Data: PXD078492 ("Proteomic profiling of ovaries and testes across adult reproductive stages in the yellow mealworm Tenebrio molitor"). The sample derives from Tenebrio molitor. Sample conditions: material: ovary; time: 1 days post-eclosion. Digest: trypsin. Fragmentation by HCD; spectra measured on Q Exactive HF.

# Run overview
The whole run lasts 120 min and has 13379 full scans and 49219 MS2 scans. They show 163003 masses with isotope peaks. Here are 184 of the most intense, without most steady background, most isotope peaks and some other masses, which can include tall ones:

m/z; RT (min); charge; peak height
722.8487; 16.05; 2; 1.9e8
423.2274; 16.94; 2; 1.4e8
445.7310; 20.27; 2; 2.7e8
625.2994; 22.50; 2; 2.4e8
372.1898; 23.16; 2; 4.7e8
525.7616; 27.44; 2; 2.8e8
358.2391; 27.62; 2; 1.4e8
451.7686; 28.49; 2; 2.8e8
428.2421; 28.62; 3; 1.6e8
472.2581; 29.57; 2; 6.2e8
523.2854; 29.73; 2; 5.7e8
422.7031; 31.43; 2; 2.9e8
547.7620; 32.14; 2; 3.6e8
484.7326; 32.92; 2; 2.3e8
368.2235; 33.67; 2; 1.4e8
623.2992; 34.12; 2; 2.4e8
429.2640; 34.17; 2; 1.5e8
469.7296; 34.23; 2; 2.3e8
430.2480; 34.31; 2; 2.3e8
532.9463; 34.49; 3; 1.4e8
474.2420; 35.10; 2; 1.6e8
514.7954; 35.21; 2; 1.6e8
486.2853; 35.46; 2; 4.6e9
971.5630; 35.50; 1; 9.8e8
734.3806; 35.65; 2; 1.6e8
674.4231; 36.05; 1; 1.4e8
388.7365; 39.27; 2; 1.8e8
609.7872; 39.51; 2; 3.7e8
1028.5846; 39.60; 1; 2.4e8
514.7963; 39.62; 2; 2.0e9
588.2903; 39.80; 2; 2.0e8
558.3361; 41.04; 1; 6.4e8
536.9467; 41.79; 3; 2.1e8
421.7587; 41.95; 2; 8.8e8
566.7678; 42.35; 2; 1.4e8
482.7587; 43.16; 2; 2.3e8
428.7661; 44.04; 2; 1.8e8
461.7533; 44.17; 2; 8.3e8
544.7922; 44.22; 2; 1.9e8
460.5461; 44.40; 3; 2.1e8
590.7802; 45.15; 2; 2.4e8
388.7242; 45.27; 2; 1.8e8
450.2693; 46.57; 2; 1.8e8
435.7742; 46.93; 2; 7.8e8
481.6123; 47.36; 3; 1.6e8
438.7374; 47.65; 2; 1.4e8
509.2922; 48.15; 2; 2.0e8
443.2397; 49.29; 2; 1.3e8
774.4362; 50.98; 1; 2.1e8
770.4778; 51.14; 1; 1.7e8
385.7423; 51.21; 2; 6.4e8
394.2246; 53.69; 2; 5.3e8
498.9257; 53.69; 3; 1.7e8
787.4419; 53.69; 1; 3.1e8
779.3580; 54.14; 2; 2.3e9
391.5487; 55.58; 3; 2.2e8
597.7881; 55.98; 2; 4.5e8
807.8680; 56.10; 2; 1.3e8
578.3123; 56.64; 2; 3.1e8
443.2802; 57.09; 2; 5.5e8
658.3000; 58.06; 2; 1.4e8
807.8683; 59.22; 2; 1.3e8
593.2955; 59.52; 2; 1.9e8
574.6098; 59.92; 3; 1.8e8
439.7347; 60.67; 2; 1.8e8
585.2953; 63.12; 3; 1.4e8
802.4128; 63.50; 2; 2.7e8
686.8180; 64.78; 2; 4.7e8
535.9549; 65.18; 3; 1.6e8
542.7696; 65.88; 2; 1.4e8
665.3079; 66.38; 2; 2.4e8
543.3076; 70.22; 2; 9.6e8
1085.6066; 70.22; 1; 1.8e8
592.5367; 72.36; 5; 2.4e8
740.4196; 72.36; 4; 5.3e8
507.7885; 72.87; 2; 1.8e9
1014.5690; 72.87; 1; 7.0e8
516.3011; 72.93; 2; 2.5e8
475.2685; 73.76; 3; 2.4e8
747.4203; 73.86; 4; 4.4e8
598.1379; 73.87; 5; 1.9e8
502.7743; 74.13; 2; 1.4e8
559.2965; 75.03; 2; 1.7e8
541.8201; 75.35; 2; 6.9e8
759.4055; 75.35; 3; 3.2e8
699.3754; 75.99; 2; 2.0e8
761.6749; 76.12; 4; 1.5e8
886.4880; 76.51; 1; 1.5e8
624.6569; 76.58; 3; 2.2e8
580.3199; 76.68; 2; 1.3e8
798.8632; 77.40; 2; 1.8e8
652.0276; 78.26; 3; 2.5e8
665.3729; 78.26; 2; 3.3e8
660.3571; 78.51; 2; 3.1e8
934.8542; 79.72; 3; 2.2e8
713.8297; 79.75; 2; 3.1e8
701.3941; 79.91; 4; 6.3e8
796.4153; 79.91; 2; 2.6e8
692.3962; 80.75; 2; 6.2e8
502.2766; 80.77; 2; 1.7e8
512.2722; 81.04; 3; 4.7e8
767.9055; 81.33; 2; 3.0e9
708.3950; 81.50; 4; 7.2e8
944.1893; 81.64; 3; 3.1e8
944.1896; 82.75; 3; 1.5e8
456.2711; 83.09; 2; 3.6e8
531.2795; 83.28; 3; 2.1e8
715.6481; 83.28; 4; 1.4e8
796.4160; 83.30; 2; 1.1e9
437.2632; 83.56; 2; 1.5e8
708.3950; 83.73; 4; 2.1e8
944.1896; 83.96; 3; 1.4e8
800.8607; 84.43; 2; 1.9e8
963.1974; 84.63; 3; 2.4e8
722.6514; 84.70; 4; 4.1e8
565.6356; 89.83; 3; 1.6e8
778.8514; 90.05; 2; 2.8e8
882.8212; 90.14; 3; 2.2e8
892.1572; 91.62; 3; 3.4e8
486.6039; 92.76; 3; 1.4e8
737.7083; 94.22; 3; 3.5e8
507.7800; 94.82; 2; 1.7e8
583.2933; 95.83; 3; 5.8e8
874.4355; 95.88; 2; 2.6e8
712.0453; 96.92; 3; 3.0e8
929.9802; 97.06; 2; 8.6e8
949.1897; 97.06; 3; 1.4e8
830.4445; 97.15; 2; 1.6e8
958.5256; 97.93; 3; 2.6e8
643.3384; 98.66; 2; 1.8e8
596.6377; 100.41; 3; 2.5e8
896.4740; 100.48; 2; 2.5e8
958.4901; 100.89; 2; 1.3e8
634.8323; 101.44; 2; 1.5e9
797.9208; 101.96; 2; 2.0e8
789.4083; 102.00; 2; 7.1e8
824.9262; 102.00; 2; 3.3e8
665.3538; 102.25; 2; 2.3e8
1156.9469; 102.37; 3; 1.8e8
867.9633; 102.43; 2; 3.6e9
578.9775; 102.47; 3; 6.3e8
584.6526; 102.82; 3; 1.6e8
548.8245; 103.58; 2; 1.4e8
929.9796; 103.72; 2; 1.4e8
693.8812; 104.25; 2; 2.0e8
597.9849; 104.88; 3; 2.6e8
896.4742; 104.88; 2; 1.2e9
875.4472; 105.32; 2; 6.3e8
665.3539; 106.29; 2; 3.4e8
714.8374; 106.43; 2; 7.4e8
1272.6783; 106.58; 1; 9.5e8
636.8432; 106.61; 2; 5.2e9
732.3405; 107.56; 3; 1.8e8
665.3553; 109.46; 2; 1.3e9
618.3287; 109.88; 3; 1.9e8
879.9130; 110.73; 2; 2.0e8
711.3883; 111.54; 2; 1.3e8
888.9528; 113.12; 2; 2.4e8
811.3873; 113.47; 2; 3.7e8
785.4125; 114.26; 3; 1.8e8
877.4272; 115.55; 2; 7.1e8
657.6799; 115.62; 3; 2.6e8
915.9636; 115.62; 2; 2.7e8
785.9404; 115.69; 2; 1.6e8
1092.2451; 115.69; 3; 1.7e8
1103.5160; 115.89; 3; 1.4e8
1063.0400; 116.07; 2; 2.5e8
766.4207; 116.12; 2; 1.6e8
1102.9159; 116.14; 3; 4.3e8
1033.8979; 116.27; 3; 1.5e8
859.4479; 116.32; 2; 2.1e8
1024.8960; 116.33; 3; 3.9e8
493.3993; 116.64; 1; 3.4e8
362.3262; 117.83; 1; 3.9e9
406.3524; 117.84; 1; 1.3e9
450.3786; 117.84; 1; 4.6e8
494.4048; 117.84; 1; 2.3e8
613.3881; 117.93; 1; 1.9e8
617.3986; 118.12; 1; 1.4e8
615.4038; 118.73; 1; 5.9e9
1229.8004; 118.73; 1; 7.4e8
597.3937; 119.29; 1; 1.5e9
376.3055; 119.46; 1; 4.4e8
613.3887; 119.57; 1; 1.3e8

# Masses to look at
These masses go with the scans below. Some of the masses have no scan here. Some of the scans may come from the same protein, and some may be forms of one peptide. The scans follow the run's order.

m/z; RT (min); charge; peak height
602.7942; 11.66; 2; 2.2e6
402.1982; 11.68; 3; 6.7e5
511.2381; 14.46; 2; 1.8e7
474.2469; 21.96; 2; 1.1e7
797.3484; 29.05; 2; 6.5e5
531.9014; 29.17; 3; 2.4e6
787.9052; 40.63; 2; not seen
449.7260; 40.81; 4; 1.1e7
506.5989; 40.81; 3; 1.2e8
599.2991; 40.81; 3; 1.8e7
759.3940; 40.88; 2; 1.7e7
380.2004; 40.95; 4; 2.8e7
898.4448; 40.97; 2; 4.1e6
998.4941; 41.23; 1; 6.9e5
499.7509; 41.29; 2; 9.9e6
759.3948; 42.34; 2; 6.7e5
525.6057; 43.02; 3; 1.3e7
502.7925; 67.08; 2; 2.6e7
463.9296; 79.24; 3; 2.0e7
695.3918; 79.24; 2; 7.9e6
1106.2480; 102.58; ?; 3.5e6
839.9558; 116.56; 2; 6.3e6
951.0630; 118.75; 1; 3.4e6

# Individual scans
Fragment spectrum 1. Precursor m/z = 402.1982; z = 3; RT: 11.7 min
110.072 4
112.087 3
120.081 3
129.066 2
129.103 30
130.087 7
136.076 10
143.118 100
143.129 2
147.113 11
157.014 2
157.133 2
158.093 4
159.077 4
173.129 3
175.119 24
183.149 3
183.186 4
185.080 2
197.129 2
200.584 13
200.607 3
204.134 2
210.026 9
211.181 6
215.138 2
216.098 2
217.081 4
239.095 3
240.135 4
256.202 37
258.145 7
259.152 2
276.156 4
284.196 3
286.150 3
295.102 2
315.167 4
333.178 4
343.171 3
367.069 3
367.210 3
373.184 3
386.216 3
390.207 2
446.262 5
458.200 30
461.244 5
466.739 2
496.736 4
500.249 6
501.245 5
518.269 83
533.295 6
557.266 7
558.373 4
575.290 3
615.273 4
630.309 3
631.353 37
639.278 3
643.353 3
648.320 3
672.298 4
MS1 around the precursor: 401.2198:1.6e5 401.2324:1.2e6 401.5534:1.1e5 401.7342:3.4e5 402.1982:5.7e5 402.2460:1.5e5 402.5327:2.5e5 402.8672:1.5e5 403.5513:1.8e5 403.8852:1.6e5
Possible peptides:
#1 (cam)-REDVDSGLEK - about even, 45%
#2 RE(cam)DVDSGLEK - less likely, 15%
#3 RED(cam)VDSGLEK - less likely, 10%
The peaks do not settle the modification site.
Source protein: 28 kDa desiccation stress protein (Q27013), if the peptide is right
Matched peaks (top candidate): 147.113: y1, 276.156: y2, 446.262: y4, 533.295: y5, 648.320: y6, 343.171: b2, 458.200: b3, 557.266: b4, 672.298: b5, 129.103: y1-H2O, 130.087: y1-NH3, 258.145: y2-H2O, 630.309: y6-H2O, 112.087: imm(R-NH3)

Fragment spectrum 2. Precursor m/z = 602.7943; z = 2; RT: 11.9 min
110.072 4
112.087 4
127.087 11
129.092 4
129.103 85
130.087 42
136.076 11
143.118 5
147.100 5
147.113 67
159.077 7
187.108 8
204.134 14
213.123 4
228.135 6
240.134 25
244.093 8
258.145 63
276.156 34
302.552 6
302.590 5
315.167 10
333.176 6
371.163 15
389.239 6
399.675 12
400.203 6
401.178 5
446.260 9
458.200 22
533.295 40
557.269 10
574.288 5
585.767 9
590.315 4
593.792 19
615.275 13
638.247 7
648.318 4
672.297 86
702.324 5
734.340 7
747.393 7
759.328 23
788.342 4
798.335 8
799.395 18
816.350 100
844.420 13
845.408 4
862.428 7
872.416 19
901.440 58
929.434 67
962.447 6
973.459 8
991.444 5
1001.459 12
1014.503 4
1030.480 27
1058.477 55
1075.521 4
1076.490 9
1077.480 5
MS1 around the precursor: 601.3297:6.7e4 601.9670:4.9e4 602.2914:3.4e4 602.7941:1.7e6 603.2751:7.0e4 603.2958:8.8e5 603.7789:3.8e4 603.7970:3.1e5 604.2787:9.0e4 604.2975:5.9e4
Possible peptides:
#1 (cam)-REDVDSGLEK - more likely than not, 65%
Source protein: 28 kDa desiccation stress protein (Q27013), if the peptide is right
Matched peaks: 147.113: y1, 276.156: y2, 389.239: y3, 446.260: y4, 533.295: y5, 648.318: y6, 747.393: y7, 458.200: b3, 557.269: b4, 672.297: b5, 759.328: b6, 816.350: b7, 929.434: b8, 1058.477: b9, 129.103: y1-H2O, 130.087: y1-NH3, 258.145: y2-H2O, 371.163: b6-H2O 2+, 798.335: b7-H2O, 399.675: b7-H2O 2+, 901.440: a8, 1030.480: a9, 593.792: prec-H2O 2+, 112.087: imm(R-NH3)

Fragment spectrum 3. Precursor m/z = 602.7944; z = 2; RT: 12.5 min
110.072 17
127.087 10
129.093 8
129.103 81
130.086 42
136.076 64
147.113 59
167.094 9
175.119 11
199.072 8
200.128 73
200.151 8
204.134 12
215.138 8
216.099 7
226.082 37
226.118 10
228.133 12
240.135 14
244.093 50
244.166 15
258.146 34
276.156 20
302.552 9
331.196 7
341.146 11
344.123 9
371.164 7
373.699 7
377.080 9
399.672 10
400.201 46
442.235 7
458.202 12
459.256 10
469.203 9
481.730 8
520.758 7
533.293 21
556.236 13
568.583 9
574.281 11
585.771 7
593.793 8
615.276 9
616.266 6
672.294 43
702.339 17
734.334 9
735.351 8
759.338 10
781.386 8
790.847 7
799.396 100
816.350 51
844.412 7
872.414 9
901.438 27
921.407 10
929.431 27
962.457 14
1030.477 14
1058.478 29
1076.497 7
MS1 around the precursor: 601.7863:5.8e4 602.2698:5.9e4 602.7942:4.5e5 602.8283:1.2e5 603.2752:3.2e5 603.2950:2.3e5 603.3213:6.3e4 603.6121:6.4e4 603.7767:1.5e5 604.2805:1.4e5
Possible peptides:
#1 RE(cam)DVDSGLEK - less likely, 30%
#2 (cam)-REDVDSGLEK - less likely, 20%
#3 RED(cam)VDSGLEK - less likely, 20%
The peaks do not settle the modification site.
Source protein: 28 kDa desiccation stress protein (Q27013), if the peptide is right
Matched peaks (top candidate): 147.113: y1, 276.156: y2, 533.293: y5, 458.202: b3, 672.294: b5, 816.350: b7, 929.431: b8, 1058.478: b9, 129.103: y1-H2O, 130.086: y1-NH3, 258.146: y2-H2O, 844.412: y8-H2O, 1030.477: y9-H2O, 371.164: b6-H2O 2+, 399.672: b7-H2O 2+, 901.438: a8, 593.793: prec-H2O 2+

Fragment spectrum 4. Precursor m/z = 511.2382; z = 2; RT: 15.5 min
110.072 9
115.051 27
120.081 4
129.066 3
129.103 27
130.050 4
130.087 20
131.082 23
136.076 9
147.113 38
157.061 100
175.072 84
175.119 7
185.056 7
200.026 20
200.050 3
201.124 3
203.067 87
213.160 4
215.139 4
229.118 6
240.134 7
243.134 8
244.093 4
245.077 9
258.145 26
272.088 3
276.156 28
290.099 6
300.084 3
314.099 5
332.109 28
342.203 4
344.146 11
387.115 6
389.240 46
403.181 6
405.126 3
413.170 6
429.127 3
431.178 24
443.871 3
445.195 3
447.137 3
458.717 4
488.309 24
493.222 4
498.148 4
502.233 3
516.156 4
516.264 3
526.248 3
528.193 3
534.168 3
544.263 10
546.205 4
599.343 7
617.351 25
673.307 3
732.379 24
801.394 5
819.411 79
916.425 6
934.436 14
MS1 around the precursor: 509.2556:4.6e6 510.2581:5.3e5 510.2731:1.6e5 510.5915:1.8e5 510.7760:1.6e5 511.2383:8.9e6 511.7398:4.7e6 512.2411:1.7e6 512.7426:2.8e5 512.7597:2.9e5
Possible peptides:
#1 SDSDEVLEK - almost certain, 99%
Source protein: 28 kDa desiccation stress protein (Q27013)
Matched peaks: 147.113: y1, 276.156: y2, 389.240: y3, 488.309: y4, 617.351: y5, 732.379: y6, 819.411: y7, 934.436: y8, 203.067: b2, 290.099: b3, 405.126: b4, 534.168: b5, 129.103: y1-H2O, 130.087: y1-NH3, 258.145: y2-H2O, 599.343: y5-H2O, 801.394: y7-H2O, 916.425: y8-H2O, 458.717: y8-H2O 2+, 185.056: b2-H2O, 272.088: b3-H2O, 387.115: b4-H2O, 516.156: b5-H2O, 175.072: a2, 502.233: prec-H2O 2+, 201.124: internal EV-CO, 213.160: internal VL, 215.139: internal LE-CO, 229.118: internal EV, 243.134: internal LE, 245.077: internal DE, 314.099: internal SDE-H2O, 332.109: internal SDE, 342.203: internal EVL, 344.146: internal DEV, 431.178: internal SDEV, 447.137: internal DSDE

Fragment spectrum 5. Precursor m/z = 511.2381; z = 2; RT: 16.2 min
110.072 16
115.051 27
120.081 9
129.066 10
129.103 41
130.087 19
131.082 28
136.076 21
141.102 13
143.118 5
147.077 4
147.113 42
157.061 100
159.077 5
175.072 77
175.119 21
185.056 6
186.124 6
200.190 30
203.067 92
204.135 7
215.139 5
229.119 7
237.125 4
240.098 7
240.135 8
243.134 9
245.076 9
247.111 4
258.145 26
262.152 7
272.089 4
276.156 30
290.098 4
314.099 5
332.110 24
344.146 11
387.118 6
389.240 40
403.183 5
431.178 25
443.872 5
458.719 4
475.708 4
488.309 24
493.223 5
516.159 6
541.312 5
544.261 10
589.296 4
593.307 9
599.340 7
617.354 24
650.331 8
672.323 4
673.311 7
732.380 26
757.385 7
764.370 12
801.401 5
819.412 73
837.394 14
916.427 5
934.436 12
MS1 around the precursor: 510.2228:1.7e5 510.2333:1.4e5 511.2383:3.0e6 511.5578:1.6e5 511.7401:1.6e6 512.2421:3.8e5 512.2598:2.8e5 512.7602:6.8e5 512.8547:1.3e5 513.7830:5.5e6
Same precursor as scan 4. Shared peaks include scan 4's y1, y2, y3, y4, y5, y6, y7 and y8.
Possible peptides:
#1 SDSDEVLEK - almost certain, 99%
Source protein: 28 kDa desiccation stress protein (Q27013)
Matched peaks: 147.113: y1, 276.156: y2, 389.240: y3, 488.309: y4, 617.354: y5, 732.380: y6, 819.412: y7, 934.436: y8, 203.067: b2, 290.098: b3, 129.103: y1-H2O, 130.087: y1-NH3, 258.145: y2-H2O, 599.340: y5-H2O, 801.401: y7-H2O, 916.427: y8-H2O, 458.719: y8-H2O 2+, 185.056: b2-H2O, 272.089: b3-H2O, 387.118: b4-H2O, 516.159: b5-H2O, 175.072: a2, 215.139: internal LE-CO, 229.119: internal EV, 243.134: internal LE, 245.076: internal DE, 314.099: internal SDE-H2O, 332.110: internal SDE, 344.146: internal DEV, 431.178: internal SDEV

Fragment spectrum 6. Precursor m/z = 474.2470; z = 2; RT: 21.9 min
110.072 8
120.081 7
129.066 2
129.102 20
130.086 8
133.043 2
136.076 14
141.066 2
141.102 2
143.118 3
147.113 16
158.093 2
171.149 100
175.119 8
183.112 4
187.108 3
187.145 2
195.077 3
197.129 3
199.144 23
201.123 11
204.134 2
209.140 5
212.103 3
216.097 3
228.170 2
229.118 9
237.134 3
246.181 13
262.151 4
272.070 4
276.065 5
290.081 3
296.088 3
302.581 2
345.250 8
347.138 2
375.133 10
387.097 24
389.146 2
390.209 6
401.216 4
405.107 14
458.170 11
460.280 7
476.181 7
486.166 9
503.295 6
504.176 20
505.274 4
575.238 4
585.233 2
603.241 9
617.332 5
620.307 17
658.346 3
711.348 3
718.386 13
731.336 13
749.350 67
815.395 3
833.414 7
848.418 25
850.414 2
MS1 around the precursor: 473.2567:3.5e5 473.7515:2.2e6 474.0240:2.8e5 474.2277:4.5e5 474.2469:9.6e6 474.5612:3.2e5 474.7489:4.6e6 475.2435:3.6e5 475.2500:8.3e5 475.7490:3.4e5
Possible peptides:
#1 VVEC(cam)DVVK - almost certain, 99%
Source protein: receptor protein serine/threonine kinase (GEV33_011131, A0A8J6L5D4)
Matched peaks: 147.113: y1, 246.181: y2, 345.250: y3, 460.280: y4, 620.307: y5, 749.350: y6, 848.418: y7, 199.144: b2, 603.241: b5, 129.102: y1-H2O, 130.086: y1-NH3, 228.170: y2-H2O, 731.336: y6-H2O, 585.233: b5-H2O, 171.149: a2, 201.123: internal VE-CO, 229.118: internal VE, 272.070: internal EC(cam)-H2O, 276.065: internal C(cam)D, 290.081: internal EC(cam), 375.133: internal C(cam)DV, 387.097: internal EC(cam)D-H2O, 389.146: internal VEC(cam), 405.107: internal EC(cam)D, 504.176: internal VEC(cam)D, 133.043: imm(C(cam))

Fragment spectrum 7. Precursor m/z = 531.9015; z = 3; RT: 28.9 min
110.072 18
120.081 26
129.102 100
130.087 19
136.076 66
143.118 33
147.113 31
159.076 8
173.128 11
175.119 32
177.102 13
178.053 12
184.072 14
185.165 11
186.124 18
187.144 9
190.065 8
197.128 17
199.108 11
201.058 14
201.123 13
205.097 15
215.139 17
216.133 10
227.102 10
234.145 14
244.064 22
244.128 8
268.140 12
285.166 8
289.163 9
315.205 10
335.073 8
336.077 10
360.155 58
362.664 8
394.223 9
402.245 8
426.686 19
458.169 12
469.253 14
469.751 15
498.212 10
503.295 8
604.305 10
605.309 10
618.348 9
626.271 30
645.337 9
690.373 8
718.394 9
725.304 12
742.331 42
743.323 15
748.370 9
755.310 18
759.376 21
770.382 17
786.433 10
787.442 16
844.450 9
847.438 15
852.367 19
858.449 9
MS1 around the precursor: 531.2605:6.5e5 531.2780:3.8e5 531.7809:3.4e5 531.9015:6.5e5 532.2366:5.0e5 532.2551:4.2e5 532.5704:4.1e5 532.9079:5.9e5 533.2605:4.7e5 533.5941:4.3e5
Possible peptides:
#1 QRPGMGDPEQC(cam)YR - almost certain, 99%
Source protein: receptor protein serine/threonine kinase (GEV33_011131, A0A8J6L5D4)
Matched peaks: 175.119: y1, 498.212: y3, 626.271: y4, 755.310: y5, 852.367: y6, 426.686: y6 2+, 285.166: b2, 742.331: b7, 268.140: b2-NH3, 725.304: b7-NH3, 362.664: b7-H2O 2+, 458.169: internal PGMGD, 136.076: imm(Y)

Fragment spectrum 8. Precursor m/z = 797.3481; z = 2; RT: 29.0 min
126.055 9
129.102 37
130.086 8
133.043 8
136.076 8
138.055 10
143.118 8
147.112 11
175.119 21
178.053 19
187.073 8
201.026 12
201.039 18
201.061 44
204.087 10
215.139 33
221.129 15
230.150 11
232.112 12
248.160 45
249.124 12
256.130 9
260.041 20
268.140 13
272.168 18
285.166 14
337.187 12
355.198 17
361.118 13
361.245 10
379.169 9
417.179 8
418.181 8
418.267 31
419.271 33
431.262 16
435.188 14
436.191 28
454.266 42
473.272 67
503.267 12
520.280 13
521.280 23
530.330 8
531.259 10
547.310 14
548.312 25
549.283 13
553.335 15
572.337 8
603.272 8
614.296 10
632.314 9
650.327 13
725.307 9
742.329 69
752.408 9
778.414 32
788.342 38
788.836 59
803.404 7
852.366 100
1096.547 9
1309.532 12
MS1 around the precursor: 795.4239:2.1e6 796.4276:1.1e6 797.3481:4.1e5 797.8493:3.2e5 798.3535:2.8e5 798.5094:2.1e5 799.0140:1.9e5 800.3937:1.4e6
The same neutral mass as scan 7, in a different charge state and at about the same time. Recurring here: that scan's b2, b7, y1 and y6.
Possible peptides:
#1 QRPGMGDPEQC(cam)YR - highly likely, 90%
Source protein: receptor protein serine/threonine kinase (GEV33_011131, A0A8J6L5D4)
Matched peaks: 175.119: y1, 852.366: y6, 1309.532: y11, 285.166: b2, 742.329: b7, 418.181: y6-NH3 2+, 268.140: b2-NH3, 725.307: b7-NH3, 788.342: prec-H2O 2+, 788.836: prec-NH3 2+, 361.118: internal GMGD, 133.043: imm(C(cam)), 136.076: imm(Y)

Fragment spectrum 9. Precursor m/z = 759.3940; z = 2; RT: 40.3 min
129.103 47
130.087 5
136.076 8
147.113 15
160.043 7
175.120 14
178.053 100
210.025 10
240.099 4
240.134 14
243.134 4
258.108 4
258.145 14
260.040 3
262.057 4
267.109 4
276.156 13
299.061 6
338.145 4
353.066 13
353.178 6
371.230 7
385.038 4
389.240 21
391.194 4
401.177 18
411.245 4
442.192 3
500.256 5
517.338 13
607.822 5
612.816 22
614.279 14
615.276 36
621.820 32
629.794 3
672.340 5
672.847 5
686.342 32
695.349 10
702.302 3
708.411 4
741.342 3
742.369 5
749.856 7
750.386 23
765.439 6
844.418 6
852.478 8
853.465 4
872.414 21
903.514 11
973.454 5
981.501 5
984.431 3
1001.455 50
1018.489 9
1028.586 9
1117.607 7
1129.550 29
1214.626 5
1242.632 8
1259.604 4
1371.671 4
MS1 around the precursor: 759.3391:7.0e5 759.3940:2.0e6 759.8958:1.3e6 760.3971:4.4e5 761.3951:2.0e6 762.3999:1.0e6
Possible peptides:
#1 REDVDSGLEKLEK - almost certain, 99%
Source protein: 28 kDa desiccation stress protein (Q27013)
Matched peaks: 147.113: y1, 276.156: y2, 389.240: y3, 517.338: y4, 903.514: y8, 1117.607: y10, 401.177: b3, 615.276: b5, 702.302: b6, 872.414: b8, 1001.455: b9, 1129.550: b10, 1242.632: b11, 621.820: b11 2+, 1371.671: b12, 686.342: b12 2+, 129.103: y1-H2O, 130.087: y1-NH3, 258.145: y2-H2O, 371.230: y3-H2O, 1214.626: y11-H2O, 607.822: y11-H2O 2+, 672.340: y12-H2O 2+, 984.431: b9-NH3, 612.816: b11-H2O 2+, 844.418: a8, 973.454: a9, 750.386: prec-H2O 2+, 243.134: internal LE, 672.847: y12-H2O 2+ iso1

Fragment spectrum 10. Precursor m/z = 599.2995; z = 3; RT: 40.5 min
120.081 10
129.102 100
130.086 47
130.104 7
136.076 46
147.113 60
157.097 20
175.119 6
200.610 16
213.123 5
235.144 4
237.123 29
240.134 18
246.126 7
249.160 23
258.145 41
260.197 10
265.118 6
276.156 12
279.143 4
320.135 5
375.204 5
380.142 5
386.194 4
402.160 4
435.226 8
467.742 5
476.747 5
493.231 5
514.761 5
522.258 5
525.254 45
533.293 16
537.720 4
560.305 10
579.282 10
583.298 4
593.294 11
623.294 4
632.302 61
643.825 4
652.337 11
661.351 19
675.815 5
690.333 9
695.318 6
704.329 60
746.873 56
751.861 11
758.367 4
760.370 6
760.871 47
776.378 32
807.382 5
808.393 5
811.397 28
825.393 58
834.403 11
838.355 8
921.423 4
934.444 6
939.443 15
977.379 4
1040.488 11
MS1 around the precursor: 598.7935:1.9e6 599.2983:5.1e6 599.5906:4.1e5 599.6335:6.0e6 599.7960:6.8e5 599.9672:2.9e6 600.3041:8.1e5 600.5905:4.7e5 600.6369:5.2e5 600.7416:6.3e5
Possible peptides:
#1 YLTDRREDVDSGLEK - almost certain, 99%
Source protein: 28 kDa desiccation stress protein (Q27013)
Matched peaks: 147.113: y1, 276.156: y2, 533.293: y5, 652.337: y11 2+, 760.370: y13 2+, 493.231: b4, 467.742: b7 2+, 525.254: b8 2+, 632.302: b10 2+, 675.815: b11 2+, 704.329: b12 2+, 760.871: b13 2+, 825.393: b14 2+, 129.102: y1-H2O, 130.086: y1-NH3, 258.145: y2-H2O, 643.825: y11-NH3 2+, 808.393: y14-NH3 2+, 623.294: b10-H2O 2+, 695.318: b12-H2O 2+, 751.861: b13-H2O 2+, 249.160: a2, 593.294: prec-H2O 3+, 136.076: imm(Y), 130.104: y1-H2O iso1
Probably mixed in: GVTYDTGGADIK [z=2] - 157.097: b2, 260.197: y2, 560.305: y6, 661.351: y7, 776.378: y8, 939.443: y9, 1040.488: y10

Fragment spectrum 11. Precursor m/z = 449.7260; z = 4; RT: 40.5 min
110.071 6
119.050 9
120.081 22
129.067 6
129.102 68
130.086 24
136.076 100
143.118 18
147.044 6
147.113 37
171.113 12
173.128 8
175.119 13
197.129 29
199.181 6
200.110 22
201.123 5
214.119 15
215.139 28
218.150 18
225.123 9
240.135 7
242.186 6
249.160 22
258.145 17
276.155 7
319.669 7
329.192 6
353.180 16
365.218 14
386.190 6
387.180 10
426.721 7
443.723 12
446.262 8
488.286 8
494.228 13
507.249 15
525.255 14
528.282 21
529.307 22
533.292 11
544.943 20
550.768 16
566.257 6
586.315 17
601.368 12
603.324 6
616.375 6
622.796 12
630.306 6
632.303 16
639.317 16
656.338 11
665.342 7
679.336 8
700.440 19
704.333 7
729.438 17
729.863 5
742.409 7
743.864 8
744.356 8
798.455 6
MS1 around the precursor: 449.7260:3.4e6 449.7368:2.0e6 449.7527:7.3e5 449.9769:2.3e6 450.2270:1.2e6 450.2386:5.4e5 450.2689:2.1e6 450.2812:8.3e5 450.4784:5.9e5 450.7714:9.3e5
Same neutral mass as scan 10, in a different charge state and at about the same time. Recurring here: scan 10's b8 2+, b10 2+, b12 2+, y1, y2 and y5.
Possible peptides:
#1 YLTDRREDVDSGLEK - almost certain, 99%
Source protein: 28 kDa desiccation stress protein (Q27013)
Matched peaks: 147.113: y1, 276.155: y2, 446.262: y4, 533.292: y5, 507.249: y13 3+, 544.943: y14 3+, 525.255: b8 2+, 632.303: b10 2+, 704.333: b12 2+, 129.102: y1-H2O, 130.086: y1-NH3, 258.145: y2-H2O, 630.306: y6-H2O, 249.160: a2, 136.076: imm(Y)

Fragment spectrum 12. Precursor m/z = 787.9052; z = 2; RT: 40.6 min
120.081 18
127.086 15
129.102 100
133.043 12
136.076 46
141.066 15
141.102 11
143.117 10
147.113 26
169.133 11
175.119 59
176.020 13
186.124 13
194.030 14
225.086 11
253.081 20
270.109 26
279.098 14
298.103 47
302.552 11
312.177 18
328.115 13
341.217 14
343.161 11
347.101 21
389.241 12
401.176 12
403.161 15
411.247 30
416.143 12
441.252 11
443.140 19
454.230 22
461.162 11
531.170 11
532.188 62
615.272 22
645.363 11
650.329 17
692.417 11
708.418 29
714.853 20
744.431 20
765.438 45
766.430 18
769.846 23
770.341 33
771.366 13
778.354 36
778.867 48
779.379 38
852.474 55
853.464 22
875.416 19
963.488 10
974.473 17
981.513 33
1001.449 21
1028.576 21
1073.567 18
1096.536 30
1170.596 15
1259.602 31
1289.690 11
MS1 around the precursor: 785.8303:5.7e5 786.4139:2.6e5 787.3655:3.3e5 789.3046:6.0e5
Possible peptides:
#1 REDVDSGLEK(cam)LEK - less likely, 35%
Source protein: 28 kDa desiccation stress protein (Q27013), if the peptide is right
Matched peaks: 147.113: y1, 389.241: y3, 401.176: b3, 615.272: b5, 1001.449: b9, 650.329: b11 2+, 714.853: b12 2+, 129.102: y1-H2O, 779.379: prec-NH3 2+

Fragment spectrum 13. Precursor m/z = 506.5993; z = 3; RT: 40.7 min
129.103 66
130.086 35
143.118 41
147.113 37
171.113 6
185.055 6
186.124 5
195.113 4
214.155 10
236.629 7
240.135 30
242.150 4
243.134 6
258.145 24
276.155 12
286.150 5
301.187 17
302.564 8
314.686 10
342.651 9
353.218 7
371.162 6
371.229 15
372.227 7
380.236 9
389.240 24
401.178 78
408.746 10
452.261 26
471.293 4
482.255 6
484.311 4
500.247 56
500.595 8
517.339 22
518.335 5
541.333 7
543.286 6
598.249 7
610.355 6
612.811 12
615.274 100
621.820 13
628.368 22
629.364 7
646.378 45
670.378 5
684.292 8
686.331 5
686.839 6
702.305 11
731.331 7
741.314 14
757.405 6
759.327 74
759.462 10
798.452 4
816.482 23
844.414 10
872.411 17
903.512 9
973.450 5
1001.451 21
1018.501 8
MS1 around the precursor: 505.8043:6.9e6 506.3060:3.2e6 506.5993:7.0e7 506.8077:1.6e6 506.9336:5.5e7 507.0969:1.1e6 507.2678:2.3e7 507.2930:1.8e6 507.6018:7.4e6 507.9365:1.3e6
Same neutral mass as scan 9, in a different charge state and at about the same time. The peaks in common include scan 9's b8, b9, b11 2+, y1, y2, y3, y4 and y8.
Possible peptides:
#1 REDVDSGLEKLEK - almost certain, 99%
Source protein: 28 kDa desiccation stress protein (Q27013)
Matched peaks: 147.113: y1, 276.155: y2, 389.240: y3, 517.339: y4, 646.378: y5, 759.462: y6, 380.236: y6 2+, 816.482: y7, 408.746: y7 2+, 903.512: y8, 452.261: y8 2+, 286.150: b2, 401.178: b3, 500.247: b4, 615.274: b5, 702.305: b6, 759.327: b7, 872.411: b8, 1001.451: b9, 621.820: b11 2+, 129.103: y1-H2O, 130.086: y1-NH3, 258.145: y2-H2O, 371.229: y3-H2O, 628.368: y5-H2O, 314.686: y5-H2O 2+, 598.249: b5-NH3, 684.292: b6-H2O, 342.651: b6-H2O 2+, 741.314: b7-H2O, 371.162: b7-H2O 2+, 612.811: b11-H2O 2+, 731.331: a7, 844.414: a8, 500.595: prec-H2O 3+, 143.118: internal GL-CO, 171.113: internal GL, 243.134: internal LE, 484.311: internal LEKL

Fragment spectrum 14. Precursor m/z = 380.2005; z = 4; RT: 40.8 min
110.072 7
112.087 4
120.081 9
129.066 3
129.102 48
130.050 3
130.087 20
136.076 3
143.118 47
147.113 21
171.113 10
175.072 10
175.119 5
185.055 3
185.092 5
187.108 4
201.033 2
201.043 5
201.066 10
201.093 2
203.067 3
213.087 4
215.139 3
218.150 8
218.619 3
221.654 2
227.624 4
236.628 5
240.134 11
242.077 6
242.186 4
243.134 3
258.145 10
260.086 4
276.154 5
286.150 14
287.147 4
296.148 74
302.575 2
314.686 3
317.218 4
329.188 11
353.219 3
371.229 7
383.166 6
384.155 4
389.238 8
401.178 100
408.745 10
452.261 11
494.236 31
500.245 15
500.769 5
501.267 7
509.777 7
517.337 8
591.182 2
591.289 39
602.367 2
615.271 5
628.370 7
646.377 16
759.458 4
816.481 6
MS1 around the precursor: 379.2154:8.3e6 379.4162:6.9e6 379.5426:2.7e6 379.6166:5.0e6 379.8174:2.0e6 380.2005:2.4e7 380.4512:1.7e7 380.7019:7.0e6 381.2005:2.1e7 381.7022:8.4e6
Same neutral mass as scan 9, in a different charge state. Recurring here: that scan's b3, b5, y1, y2, y3 and y4.
Possible peptides:
#1 REDVDSGLEKLEK - almost certain, 99%
Source protein: 28 kDa desiccation stress protein (Q27013)
Matched peaks: 147.113: y1, 276.154: y2, 389.238: y3, 517.337: y4, 646.377: y5, 759.458: y6, 816.481: y7, 408.745: y7 2+, 452.261: y8 2+, 509.777: y9 2+, 286.150: b2, 401.178: b3, 201.093: b3 2+, 500.245: b4, 615.271: b5, 129.102: y1-H2O, 130.087: y1-NH3, 258.145: y2-H2O, 371.229: y3-H2O, 628.370: y5-H2O, 314.686: y5-H2O 2+, 500.769: y9-H2O 2+, 501.267: y9-NH3 2+, 383.166: b3-H2O, 384.155: b3-NH3, 143.118: internal GL-CO, 171.113: internal GL, 175.072: internal DS-CO, 185.055: internal DS-H2O, 203.067: internal DS, 215.139: internal LE-CO, 242.077: internal DSG-H2O, 242.186: internal KL, 243.134: internal LE, 260.086: internal DSG, 112.087: imm(R-NH3)

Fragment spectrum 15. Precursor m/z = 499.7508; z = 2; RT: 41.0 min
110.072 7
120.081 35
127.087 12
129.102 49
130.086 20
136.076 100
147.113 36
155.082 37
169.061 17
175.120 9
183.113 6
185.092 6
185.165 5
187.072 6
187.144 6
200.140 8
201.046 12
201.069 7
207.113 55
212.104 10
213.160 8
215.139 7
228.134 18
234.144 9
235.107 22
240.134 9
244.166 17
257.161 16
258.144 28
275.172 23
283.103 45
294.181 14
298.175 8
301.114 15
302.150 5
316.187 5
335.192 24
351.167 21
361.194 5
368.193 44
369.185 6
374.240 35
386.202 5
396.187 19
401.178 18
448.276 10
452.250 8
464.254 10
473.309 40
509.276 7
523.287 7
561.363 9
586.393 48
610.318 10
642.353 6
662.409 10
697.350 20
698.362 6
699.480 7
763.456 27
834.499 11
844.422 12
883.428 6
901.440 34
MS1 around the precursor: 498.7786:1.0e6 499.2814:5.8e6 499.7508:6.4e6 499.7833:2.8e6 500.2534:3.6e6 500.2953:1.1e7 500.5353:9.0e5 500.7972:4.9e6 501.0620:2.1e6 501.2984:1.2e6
Possible peptides:
#1 PGFSSAGTFK - almost certain, 99%
Source protein: receptor protein serine/threonine kinase (GEV33_011131, A0A8J6L5D4)
Matched peaks: 147.113: y1, 294.181: y2, 452.250: y4, 523.287: y5, 610.318: y6, 697.350: y7, 844.422: y8, 901.440: y9, 155.082: b2, 302.150: b3, 129.102: y1-H2O, 130.086: y1-NH3, 883.428: y9-H2O, 127.087: a2, 120.081: imm(F)

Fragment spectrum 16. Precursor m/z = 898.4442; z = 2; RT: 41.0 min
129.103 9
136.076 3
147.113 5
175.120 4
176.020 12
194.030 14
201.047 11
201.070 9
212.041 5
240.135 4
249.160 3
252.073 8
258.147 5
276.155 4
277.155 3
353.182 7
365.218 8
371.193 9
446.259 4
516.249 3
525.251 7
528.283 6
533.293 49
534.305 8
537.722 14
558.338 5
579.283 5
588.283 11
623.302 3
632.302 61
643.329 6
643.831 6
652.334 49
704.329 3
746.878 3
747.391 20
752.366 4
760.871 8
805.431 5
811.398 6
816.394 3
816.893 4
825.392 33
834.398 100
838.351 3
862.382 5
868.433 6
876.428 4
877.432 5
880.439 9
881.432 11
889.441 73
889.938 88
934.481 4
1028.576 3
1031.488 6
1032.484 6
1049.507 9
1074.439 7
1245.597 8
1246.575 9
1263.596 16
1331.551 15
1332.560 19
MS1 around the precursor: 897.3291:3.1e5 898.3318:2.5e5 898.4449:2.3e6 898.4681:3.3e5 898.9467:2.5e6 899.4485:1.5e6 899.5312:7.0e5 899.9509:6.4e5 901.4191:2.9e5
Same neutral mass as scan 11, at another charge. Recurring here: that scan's b8 2+, b10 2+, b12 2+, y1, y2, y4 and y5.
Possible peptides:
#1 YLTDRREDVDSGLEK - almost certain, 99%
Source protein: 28 kDa desiccation stress protein (Q27013)
Matched peaks: 147.113: y1, 276.155: y2, 446.259: y4, 533.293: y5, 747.391: y7, 652.334: y11 2+, 277.155: b2, 805.431: b6, 934.481: b7, 1049.507: b8, 525.251: b8 2+, 1263.596: b10, 632.302: b10 2+, 704.329: b12 2+, 760.871: b13 2+, 825.392: b14 2+, 129.103: y1-H2O, 258.147: y2-H2O, 643.329: y11-H2O 2+, 1031.488: b8-H2O, 1032.484: b8-NH3, 516.249: b8-H2O 2+, 1245.597: b10-H2O, 1246.575: b10-NH3, 623.302: b10-H2O 2+, 816.394: b14-H2O 2+, 249.160: a2, 889.441: prec-H2O 2+, 889.938: prec-NH3 2+, 136.076: imm(Y), 643.831: y11-H2O 2+ iso1, 816.893: b14-H2O 2+ iso1

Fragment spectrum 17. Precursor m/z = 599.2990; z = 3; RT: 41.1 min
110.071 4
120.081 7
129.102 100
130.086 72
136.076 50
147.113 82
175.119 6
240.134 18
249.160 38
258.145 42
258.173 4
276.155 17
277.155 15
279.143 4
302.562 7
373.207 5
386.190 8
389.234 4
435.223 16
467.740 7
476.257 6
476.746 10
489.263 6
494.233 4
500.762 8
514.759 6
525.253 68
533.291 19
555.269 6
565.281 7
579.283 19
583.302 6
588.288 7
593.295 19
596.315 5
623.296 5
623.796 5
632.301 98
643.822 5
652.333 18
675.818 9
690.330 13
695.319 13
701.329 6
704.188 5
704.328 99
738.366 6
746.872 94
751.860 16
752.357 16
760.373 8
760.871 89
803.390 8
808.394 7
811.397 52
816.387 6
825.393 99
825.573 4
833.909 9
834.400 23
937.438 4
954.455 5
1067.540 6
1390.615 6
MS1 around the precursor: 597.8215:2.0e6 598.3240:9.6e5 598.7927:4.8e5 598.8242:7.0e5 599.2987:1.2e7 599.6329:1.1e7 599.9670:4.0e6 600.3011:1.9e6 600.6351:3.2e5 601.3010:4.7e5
Same neutral mass as scan 11, at another charge. Shared peaks include that scan's b8 2+, b10 2+, b12 2+, y1, y2 and y5.
Possible peptides:
#1 YLTDRREDVDSGLEK - almost certain, 99%
Source protein: 28 kDa desiccation stress protein (Q27013)
Matched peaks: 147.113: y1, 276.155: y2, 389.234: y3, 533.291: y5, 652.333: y11 2+, 760.373: y13 2+, 277.155: b2, 467.740: b7 2+, 525.253: b8 2+, 632.301: b10 2+, 675.818: b11 2+, 704.328: b12 2+, 760.871: b13 2+, 825.393: b14 2+, 129.102: y1-H2O, 130.086: y1-NH3, 258.145: y2-H2O, 565.281: y10-H2O 2+, 643.822: y11-NH3 2+, 701.329: y12-NH3 2+, 808.394: y14-NH3 2+, 623.296: b10-H2O 2+, 1390.615: b12-NH3, 695.319: b12-H2O 2+, 751.860: b13-H2O 2+, 752.357: b13-NH3 2+, 816.387: b14-H2O 2+, 249.160: a2, 593.295: prec-H2O 3+, 136.076: imm(Y), 623.796: b10-H2O 2+ iso1

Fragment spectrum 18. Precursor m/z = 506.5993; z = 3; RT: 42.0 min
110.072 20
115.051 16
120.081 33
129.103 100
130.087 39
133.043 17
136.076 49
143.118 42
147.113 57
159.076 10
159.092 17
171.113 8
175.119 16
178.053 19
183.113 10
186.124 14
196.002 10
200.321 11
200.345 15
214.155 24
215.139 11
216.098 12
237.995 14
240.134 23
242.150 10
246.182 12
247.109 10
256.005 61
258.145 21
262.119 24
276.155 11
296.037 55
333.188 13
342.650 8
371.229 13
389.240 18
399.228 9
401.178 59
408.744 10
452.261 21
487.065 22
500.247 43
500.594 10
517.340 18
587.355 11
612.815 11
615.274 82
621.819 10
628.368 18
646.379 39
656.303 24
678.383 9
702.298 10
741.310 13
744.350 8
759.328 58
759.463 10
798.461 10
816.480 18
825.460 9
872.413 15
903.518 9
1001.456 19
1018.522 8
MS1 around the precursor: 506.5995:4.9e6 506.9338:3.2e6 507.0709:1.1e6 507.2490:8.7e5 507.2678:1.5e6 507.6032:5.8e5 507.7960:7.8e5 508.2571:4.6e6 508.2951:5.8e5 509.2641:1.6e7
Same precursor as scan 13. Shared peaks include that scan's y3, y4, y5, y6, y7, y7 2+, y8 and y8 2+.
Possible peptides:
#1 REDVDSGLEKLEK - almost certain, 99%
Source protein: 28 kDa desiccation stress protein (Q27013)
Matched peaks: 147.113: y1, 276.155: y2, 389.240: y3, 517.340: y4, 646.379: y5, 759.463: y6, 816.480: y7, 408.744: y7 2+, 903.518: y8, 452.261: y8 2+, 401.178: b3, 500.247: b4, 615.274: b5, 759.328: b7, 872.413: b8, 1001.456: b9, 621.819: b11 2+, 129.103: y1-H2O, 130.087: y1-NH3, 258.145: y2-H2O, 371.229: y3-H2O, 628.368: y5-H2O, 342.650: b6-H2O 2+, 741.310: b7-H2O, 612.815: b11-H2O 2+, 500.594: prec-H2O 3+, 143.118: internal GL-CO, 171.113: internal GL

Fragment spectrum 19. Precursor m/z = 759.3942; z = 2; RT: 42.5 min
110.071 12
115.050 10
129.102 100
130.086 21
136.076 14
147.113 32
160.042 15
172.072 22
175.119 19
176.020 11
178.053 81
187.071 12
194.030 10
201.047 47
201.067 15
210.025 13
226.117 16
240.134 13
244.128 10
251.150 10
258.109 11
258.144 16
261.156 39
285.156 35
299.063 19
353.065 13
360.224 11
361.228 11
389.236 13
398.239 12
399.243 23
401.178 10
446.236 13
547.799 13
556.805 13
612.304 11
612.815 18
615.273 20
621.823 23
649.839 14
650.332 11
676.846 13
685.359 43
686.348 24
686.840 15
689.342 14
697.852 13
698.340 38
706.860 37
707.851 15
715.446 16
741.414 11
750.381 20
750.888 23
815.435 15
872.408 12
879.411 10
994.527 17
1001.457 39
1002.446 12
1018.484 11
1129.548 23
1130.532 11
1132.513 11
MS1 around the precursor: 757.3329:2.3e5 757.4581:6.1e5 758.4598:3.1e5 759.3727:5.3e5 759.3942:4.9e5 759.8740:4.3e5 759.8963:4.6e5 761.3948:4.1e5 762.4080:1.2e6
The same precursor as scan 9, but 2 min later. Recurring here: scan 9's b5, b8, b9, b10, b11 2+, b12 2+, y1 and y3.
Possible peptides:
#1 REDVDSGLEKLEK - almost certain, 99%
Source protein: 28 kDa desiccation stress protein (Q27013)
Matched peaks: 147.113: y1, 389.236: y3, 401.178: b3, 615.273: b5, 872.408: b8, 1001.457: b9, 1129.548: b10, 621.823: b11 2+, 686.348: b12 2+, 129.102: y1-H2O, 130.086: y1-NH3, 258.144: y2-H2O, 612.815: b11-H2O 2+, 750.381: prec-H2O 2+, 750.888: prec-NH3 2+

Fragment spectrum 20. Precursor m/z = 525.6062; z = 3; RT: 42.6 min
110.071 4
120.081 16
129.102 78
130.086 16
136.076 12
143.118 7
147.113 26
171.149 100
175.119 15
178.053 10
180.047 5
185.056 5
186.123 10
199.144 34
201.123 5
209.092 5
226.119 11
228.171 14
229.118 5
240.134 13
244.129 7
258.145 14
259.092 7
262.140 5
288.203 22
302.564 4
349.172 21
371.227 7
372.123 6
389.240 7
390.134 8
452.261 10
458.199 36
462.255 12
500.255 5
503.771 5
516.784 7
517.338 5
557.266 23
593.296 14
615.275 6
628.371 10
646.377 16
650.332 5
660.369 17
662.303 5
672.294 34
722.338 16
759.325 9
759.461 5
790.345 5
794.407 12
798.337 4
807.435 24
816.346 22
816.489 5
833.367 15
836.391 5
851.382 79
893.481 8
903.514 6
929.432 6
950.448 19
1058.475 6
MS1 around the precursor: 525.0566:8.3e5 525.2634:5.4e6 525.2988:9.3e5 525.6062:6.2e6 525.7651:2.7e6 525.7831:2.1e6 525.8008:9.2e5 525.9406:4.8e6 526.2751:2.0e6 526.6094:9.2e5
Possible peptides:
#1 (cam)-REDVDSGLEKLEK - about even, 45%
#2 RE(cam)DVDSGLEKLEK - less likely, 15%
#3 RED(cam)VDSGLEKLEK - less likely, 10%
The peaks do not settle the modification site.
Source protein: 28 kDa desiccation stress protein (Q27013), if the peptide is right
Matched peaks (top candidate): 147.113: y1, 389.240: y3, 517.338: y4, 646.377: y5, 759.461: y6, 816.489: y7, 903.514: y8, 452.261: y8 2+, 458.199: b3, 557.266: b4, 672.294: b5, 759.325: b6, 816.346: b7, 929.432: b8, 1058.475: b9, 650.332: b11 2+, 129.102: y1-H2O, 130.086: y1-NH3, 258.145: y2-H2O, 371.227: y3-H2O, 628.371: y5-H2O, 798.337: b7-H2O

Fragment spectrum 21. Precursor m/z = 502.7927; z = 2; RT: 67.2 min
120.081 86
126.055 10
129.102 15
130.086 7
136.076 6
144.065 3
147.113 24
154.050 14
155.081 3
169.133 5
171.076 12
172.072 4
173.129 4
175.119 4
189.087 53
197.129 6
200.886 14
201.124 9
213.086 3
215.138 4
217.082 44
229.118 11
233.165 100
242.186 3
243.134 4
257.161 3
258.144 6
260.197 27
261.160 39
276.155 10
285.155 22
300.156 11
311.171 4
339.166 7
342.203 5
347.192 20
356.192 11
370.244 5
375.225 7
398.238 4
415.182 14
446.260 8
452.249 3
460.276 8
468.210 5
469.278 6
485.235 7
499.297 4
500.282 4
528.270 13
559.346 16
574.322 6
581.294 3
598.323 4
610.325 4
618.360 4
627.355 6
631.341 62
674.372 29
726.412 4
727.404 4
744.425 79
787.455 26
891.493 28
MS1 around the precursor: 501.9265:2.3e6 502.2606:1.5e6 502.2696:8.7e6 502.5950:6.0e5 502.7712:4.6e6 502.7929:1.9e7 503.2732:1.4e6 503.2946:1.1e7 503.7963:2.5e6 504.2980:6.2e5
Possible peptides:
#1 IFIGNLAEK - almost certain, 99%
Source protein: receptor protein serine/threonine kinase (GEV33_011131, A0A8J6L5D4)
Matched peaks: 147.113: y1, 276.155: y2, 347.192: y3, 460.276: y4, 574.322: y5, 631.341: y6, 744.425: y7, 891.493: y8, 261.160: b2, 129.102: y1-H2O, 130.086: y1-NH3, 258.144: y2-H2O, 726.412: y7-H2O, 727.404: y7-NH3, 233.165: a2, 172.072: internal GN, 285.155: internal IGN, 356.192: internal GNLA, 398.238: internal IGNL, 120.081: imm(F)

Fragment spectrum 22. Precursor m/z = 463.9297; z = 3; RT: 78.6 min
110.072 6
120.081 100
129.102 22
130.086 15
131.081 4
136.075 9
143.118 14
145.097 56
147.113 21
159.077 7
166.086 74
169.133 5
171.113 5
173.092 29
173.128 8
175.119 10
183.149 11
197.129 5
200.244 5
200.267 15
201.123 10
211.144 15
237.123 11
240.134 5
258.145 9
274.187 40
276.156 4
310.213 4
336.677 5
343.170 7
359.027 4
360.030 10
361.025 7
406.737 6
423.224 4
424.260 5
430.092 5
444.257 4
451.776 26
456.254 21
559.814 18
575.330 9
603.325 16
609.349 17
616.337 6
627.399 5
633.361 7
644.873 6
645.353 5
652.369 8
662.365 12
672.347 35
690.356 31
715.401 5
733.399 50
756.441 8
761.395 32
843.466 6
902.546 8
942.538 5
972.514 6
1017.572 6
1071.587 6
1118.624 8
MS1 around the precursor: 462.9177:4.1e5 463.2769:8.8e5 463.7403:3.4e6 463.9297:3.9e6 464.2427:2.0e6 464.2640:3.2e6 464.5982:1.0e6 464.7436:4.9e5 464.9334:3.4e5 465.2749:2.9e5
Possible peptides:
#1 TAVTDLRPLFEK - almost certain, 99%
Source protein: receptor protein serine/threonine kinase (GEV33_011131, A0A8J6L5D4)
Matched peaks: 147.113: y1, 276.156: y2, 423.224: y3, 633.361: y5, 902.546: y7, 451.776: y7 2+, 1017.572: y8, 1118.624: y9, 559.814: y9 2+, 609.349: y10 2+, 644.873: y11 2+, 173.092: b2, 129.102: y1-H2O, 130.086: y1-NH3, 258.145: y2-H2O, 616.337: y5-NH3, 145.097: a2, 120.081: imm(F)

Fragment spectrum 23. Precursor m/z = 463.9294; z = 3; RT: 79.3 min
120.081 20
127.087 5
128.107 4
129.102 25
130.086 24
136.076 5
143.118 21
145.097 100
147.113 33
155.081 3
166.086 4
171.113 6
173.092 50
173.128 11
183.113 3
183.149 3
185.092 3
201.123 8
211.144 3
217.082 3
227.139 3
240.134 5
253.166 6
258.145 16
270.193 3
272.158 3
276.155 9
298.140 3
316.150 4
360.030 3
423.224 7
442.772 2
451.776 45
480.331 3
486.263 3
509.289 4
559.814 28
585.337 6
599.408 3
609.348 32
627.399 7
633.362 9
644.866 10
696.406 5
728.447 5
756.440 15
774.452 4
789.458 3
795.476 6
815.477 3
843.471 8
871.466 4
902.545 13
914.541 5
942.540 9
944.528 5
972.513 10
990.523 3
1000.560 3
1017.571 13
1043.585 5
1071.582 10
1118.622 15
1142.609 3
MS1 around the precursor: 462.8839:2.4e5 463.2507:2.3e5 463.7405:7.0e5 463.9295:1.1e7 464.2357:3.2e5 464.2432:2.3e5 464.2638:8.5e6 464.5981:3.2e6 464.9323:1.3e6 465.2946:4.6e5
The same precursor as scan 22. The peaks in common include that scan's y5, y7, y7 2+, y8, y9, y9 2+, y10 2+ and y11 2+.
Possible peptides:
#1 TAVTDLRPLFEK - almost certain, 99%
Source protein: receptor protein serine/threonine kinase (GEV33_011131, A0A8J6L5D4)
Matched peaks: 147.113: y1, 276.155: y2, 423.224: y3, 633.362: y5, 789.458: y6, 902.545: y7, 451.776: y7 2+, 1017.571: y8, 509.289: y8 2+, 1118.622: y9, 559.814: y9 2+, 609.348: y10 2+, 644.866: y11 2+, 173.092: b2, 272.158: b3, 129.102: y1-H2O, 130.086: y1-NH3, 258.145: y2-H2O, 442.772: y7-H2O 2+, 155.081: b2-H2O, 145.097: a2, 143.118: internal AV-CO, 171.113: internal AV, 173.128: internal VT-CO, 183.113: internal VT-H2O, 183.149: internal PL-CO, 201.123: internal VT, 211.144: internal PL, 217.082: internal TD, 270.193: internal LR, 298.140: internal VTD-H2O, 316.150: internal VTD, 480.331: internal LRPL, 120.081: imm(F)

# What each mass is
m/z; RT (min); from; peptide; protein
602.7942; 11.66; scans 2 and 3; (cam)-REDVDSGLEK (uncertain); 28 kDa desiccation stress protein (Q27013), if the peptide is right
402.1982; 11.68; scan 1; (cam)-REDVDSGLEK (only a guess); 28 kDa desiccation stress protein (Q27013), if the peptide is right
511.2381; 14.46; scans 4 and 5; SDSDEVLEK; 28 kDa desiccation stress protein (Q27013)
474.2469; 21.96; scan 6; VVEC(cam)DVVK; receptor protein serine/threonine kinase (A0A8J6L5D4)
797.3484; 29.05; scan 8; QRPGMGDPEQC(cam)YR; receptor protein serine/threonine kinase (A0A8J6L5D4)
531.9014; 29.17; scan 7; QRPGMGDPEQC(cam)YR; receptor protein serine/threonine kinase (A0A8J6L5D4)
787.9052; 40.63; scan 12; REDVDSGLEK(cam)LEK (only a guess); 28 kDa desiccation stress protein (Q27013), if the peptide is right
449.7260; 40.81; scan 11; YLTDRREDVDSGLEK; 28 kDa desiccation stress protein (Q27013)
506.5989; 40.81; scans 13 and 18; REDVDSGLEKLEK; 28 kDa desiccation stress protein (Q27013)
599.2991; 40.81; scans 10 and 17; YLTDRREDVDSGLEK; 28 kDa desiccation stress protein (Q27013)
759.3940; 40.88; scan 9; REDVDSGLEKLEK; 28 kDa desiccation stress protein (Q27013)
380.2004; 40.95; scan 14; REDVDSGLEKLEK; 28 kDa desiccation stress protein (Q27013)
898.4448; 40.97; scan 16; YLTDRREDVDSGLEK; 28 kDa desiccation stress protein (Q27013)
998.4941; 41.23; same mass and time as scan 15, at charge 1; PGFSSAGTFK; receptor protein serine/threonine kinase (A0A8J6L5D4)
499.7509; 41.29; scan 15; PGFSSAGTFK; receptor protein serine/threonine kinase (A0A8J6L5D4)
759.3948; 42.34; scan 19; REDVDSGLEKLEK; 28 kDa desiccation stress protein (Q27013)
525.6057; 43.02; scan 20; (cam)-REDVDSGLEKLEK (only a guess); 28 kDa desiccation stress protein (Q27013), if the peptide is right
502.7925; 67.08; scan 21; IFIGNLAEK; receptor protein serine/threonine kinase (A0A8J6L5D4)
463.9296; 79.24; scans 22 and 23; TAVTDLRPLFEK; receptor protein serine/threonine kinase (A0A8J6L5D4)
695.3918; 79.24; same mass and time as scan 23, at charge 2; TAVTDLRPLFEK; receptor protein serine/threonine kinase (A0A8J6L5D4)
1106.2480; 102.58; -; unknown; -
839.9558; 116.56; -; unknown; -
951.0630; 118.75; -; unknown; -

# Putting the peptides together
- Scans 4, 5, 9, 10, 11, 13, 14, 16, 17, 18 and 19: 3 peptides of 28 kDa desiccation stress protein (Q27013). These scans cover residues 21-29 and 38-55 of its 225 residues. Scans 1, 2, 3, 12 and 20 may belong here too.
- Scans 6, 7, 8, 15, 21, 22 and 23: 5 peptides of receptor protein serine/threonine kinase (GEV33_011131, A0A8J6L5D4). These scans cover residues 1439-1469, 1473-1480 and 1600-1612 of its 1671 residues.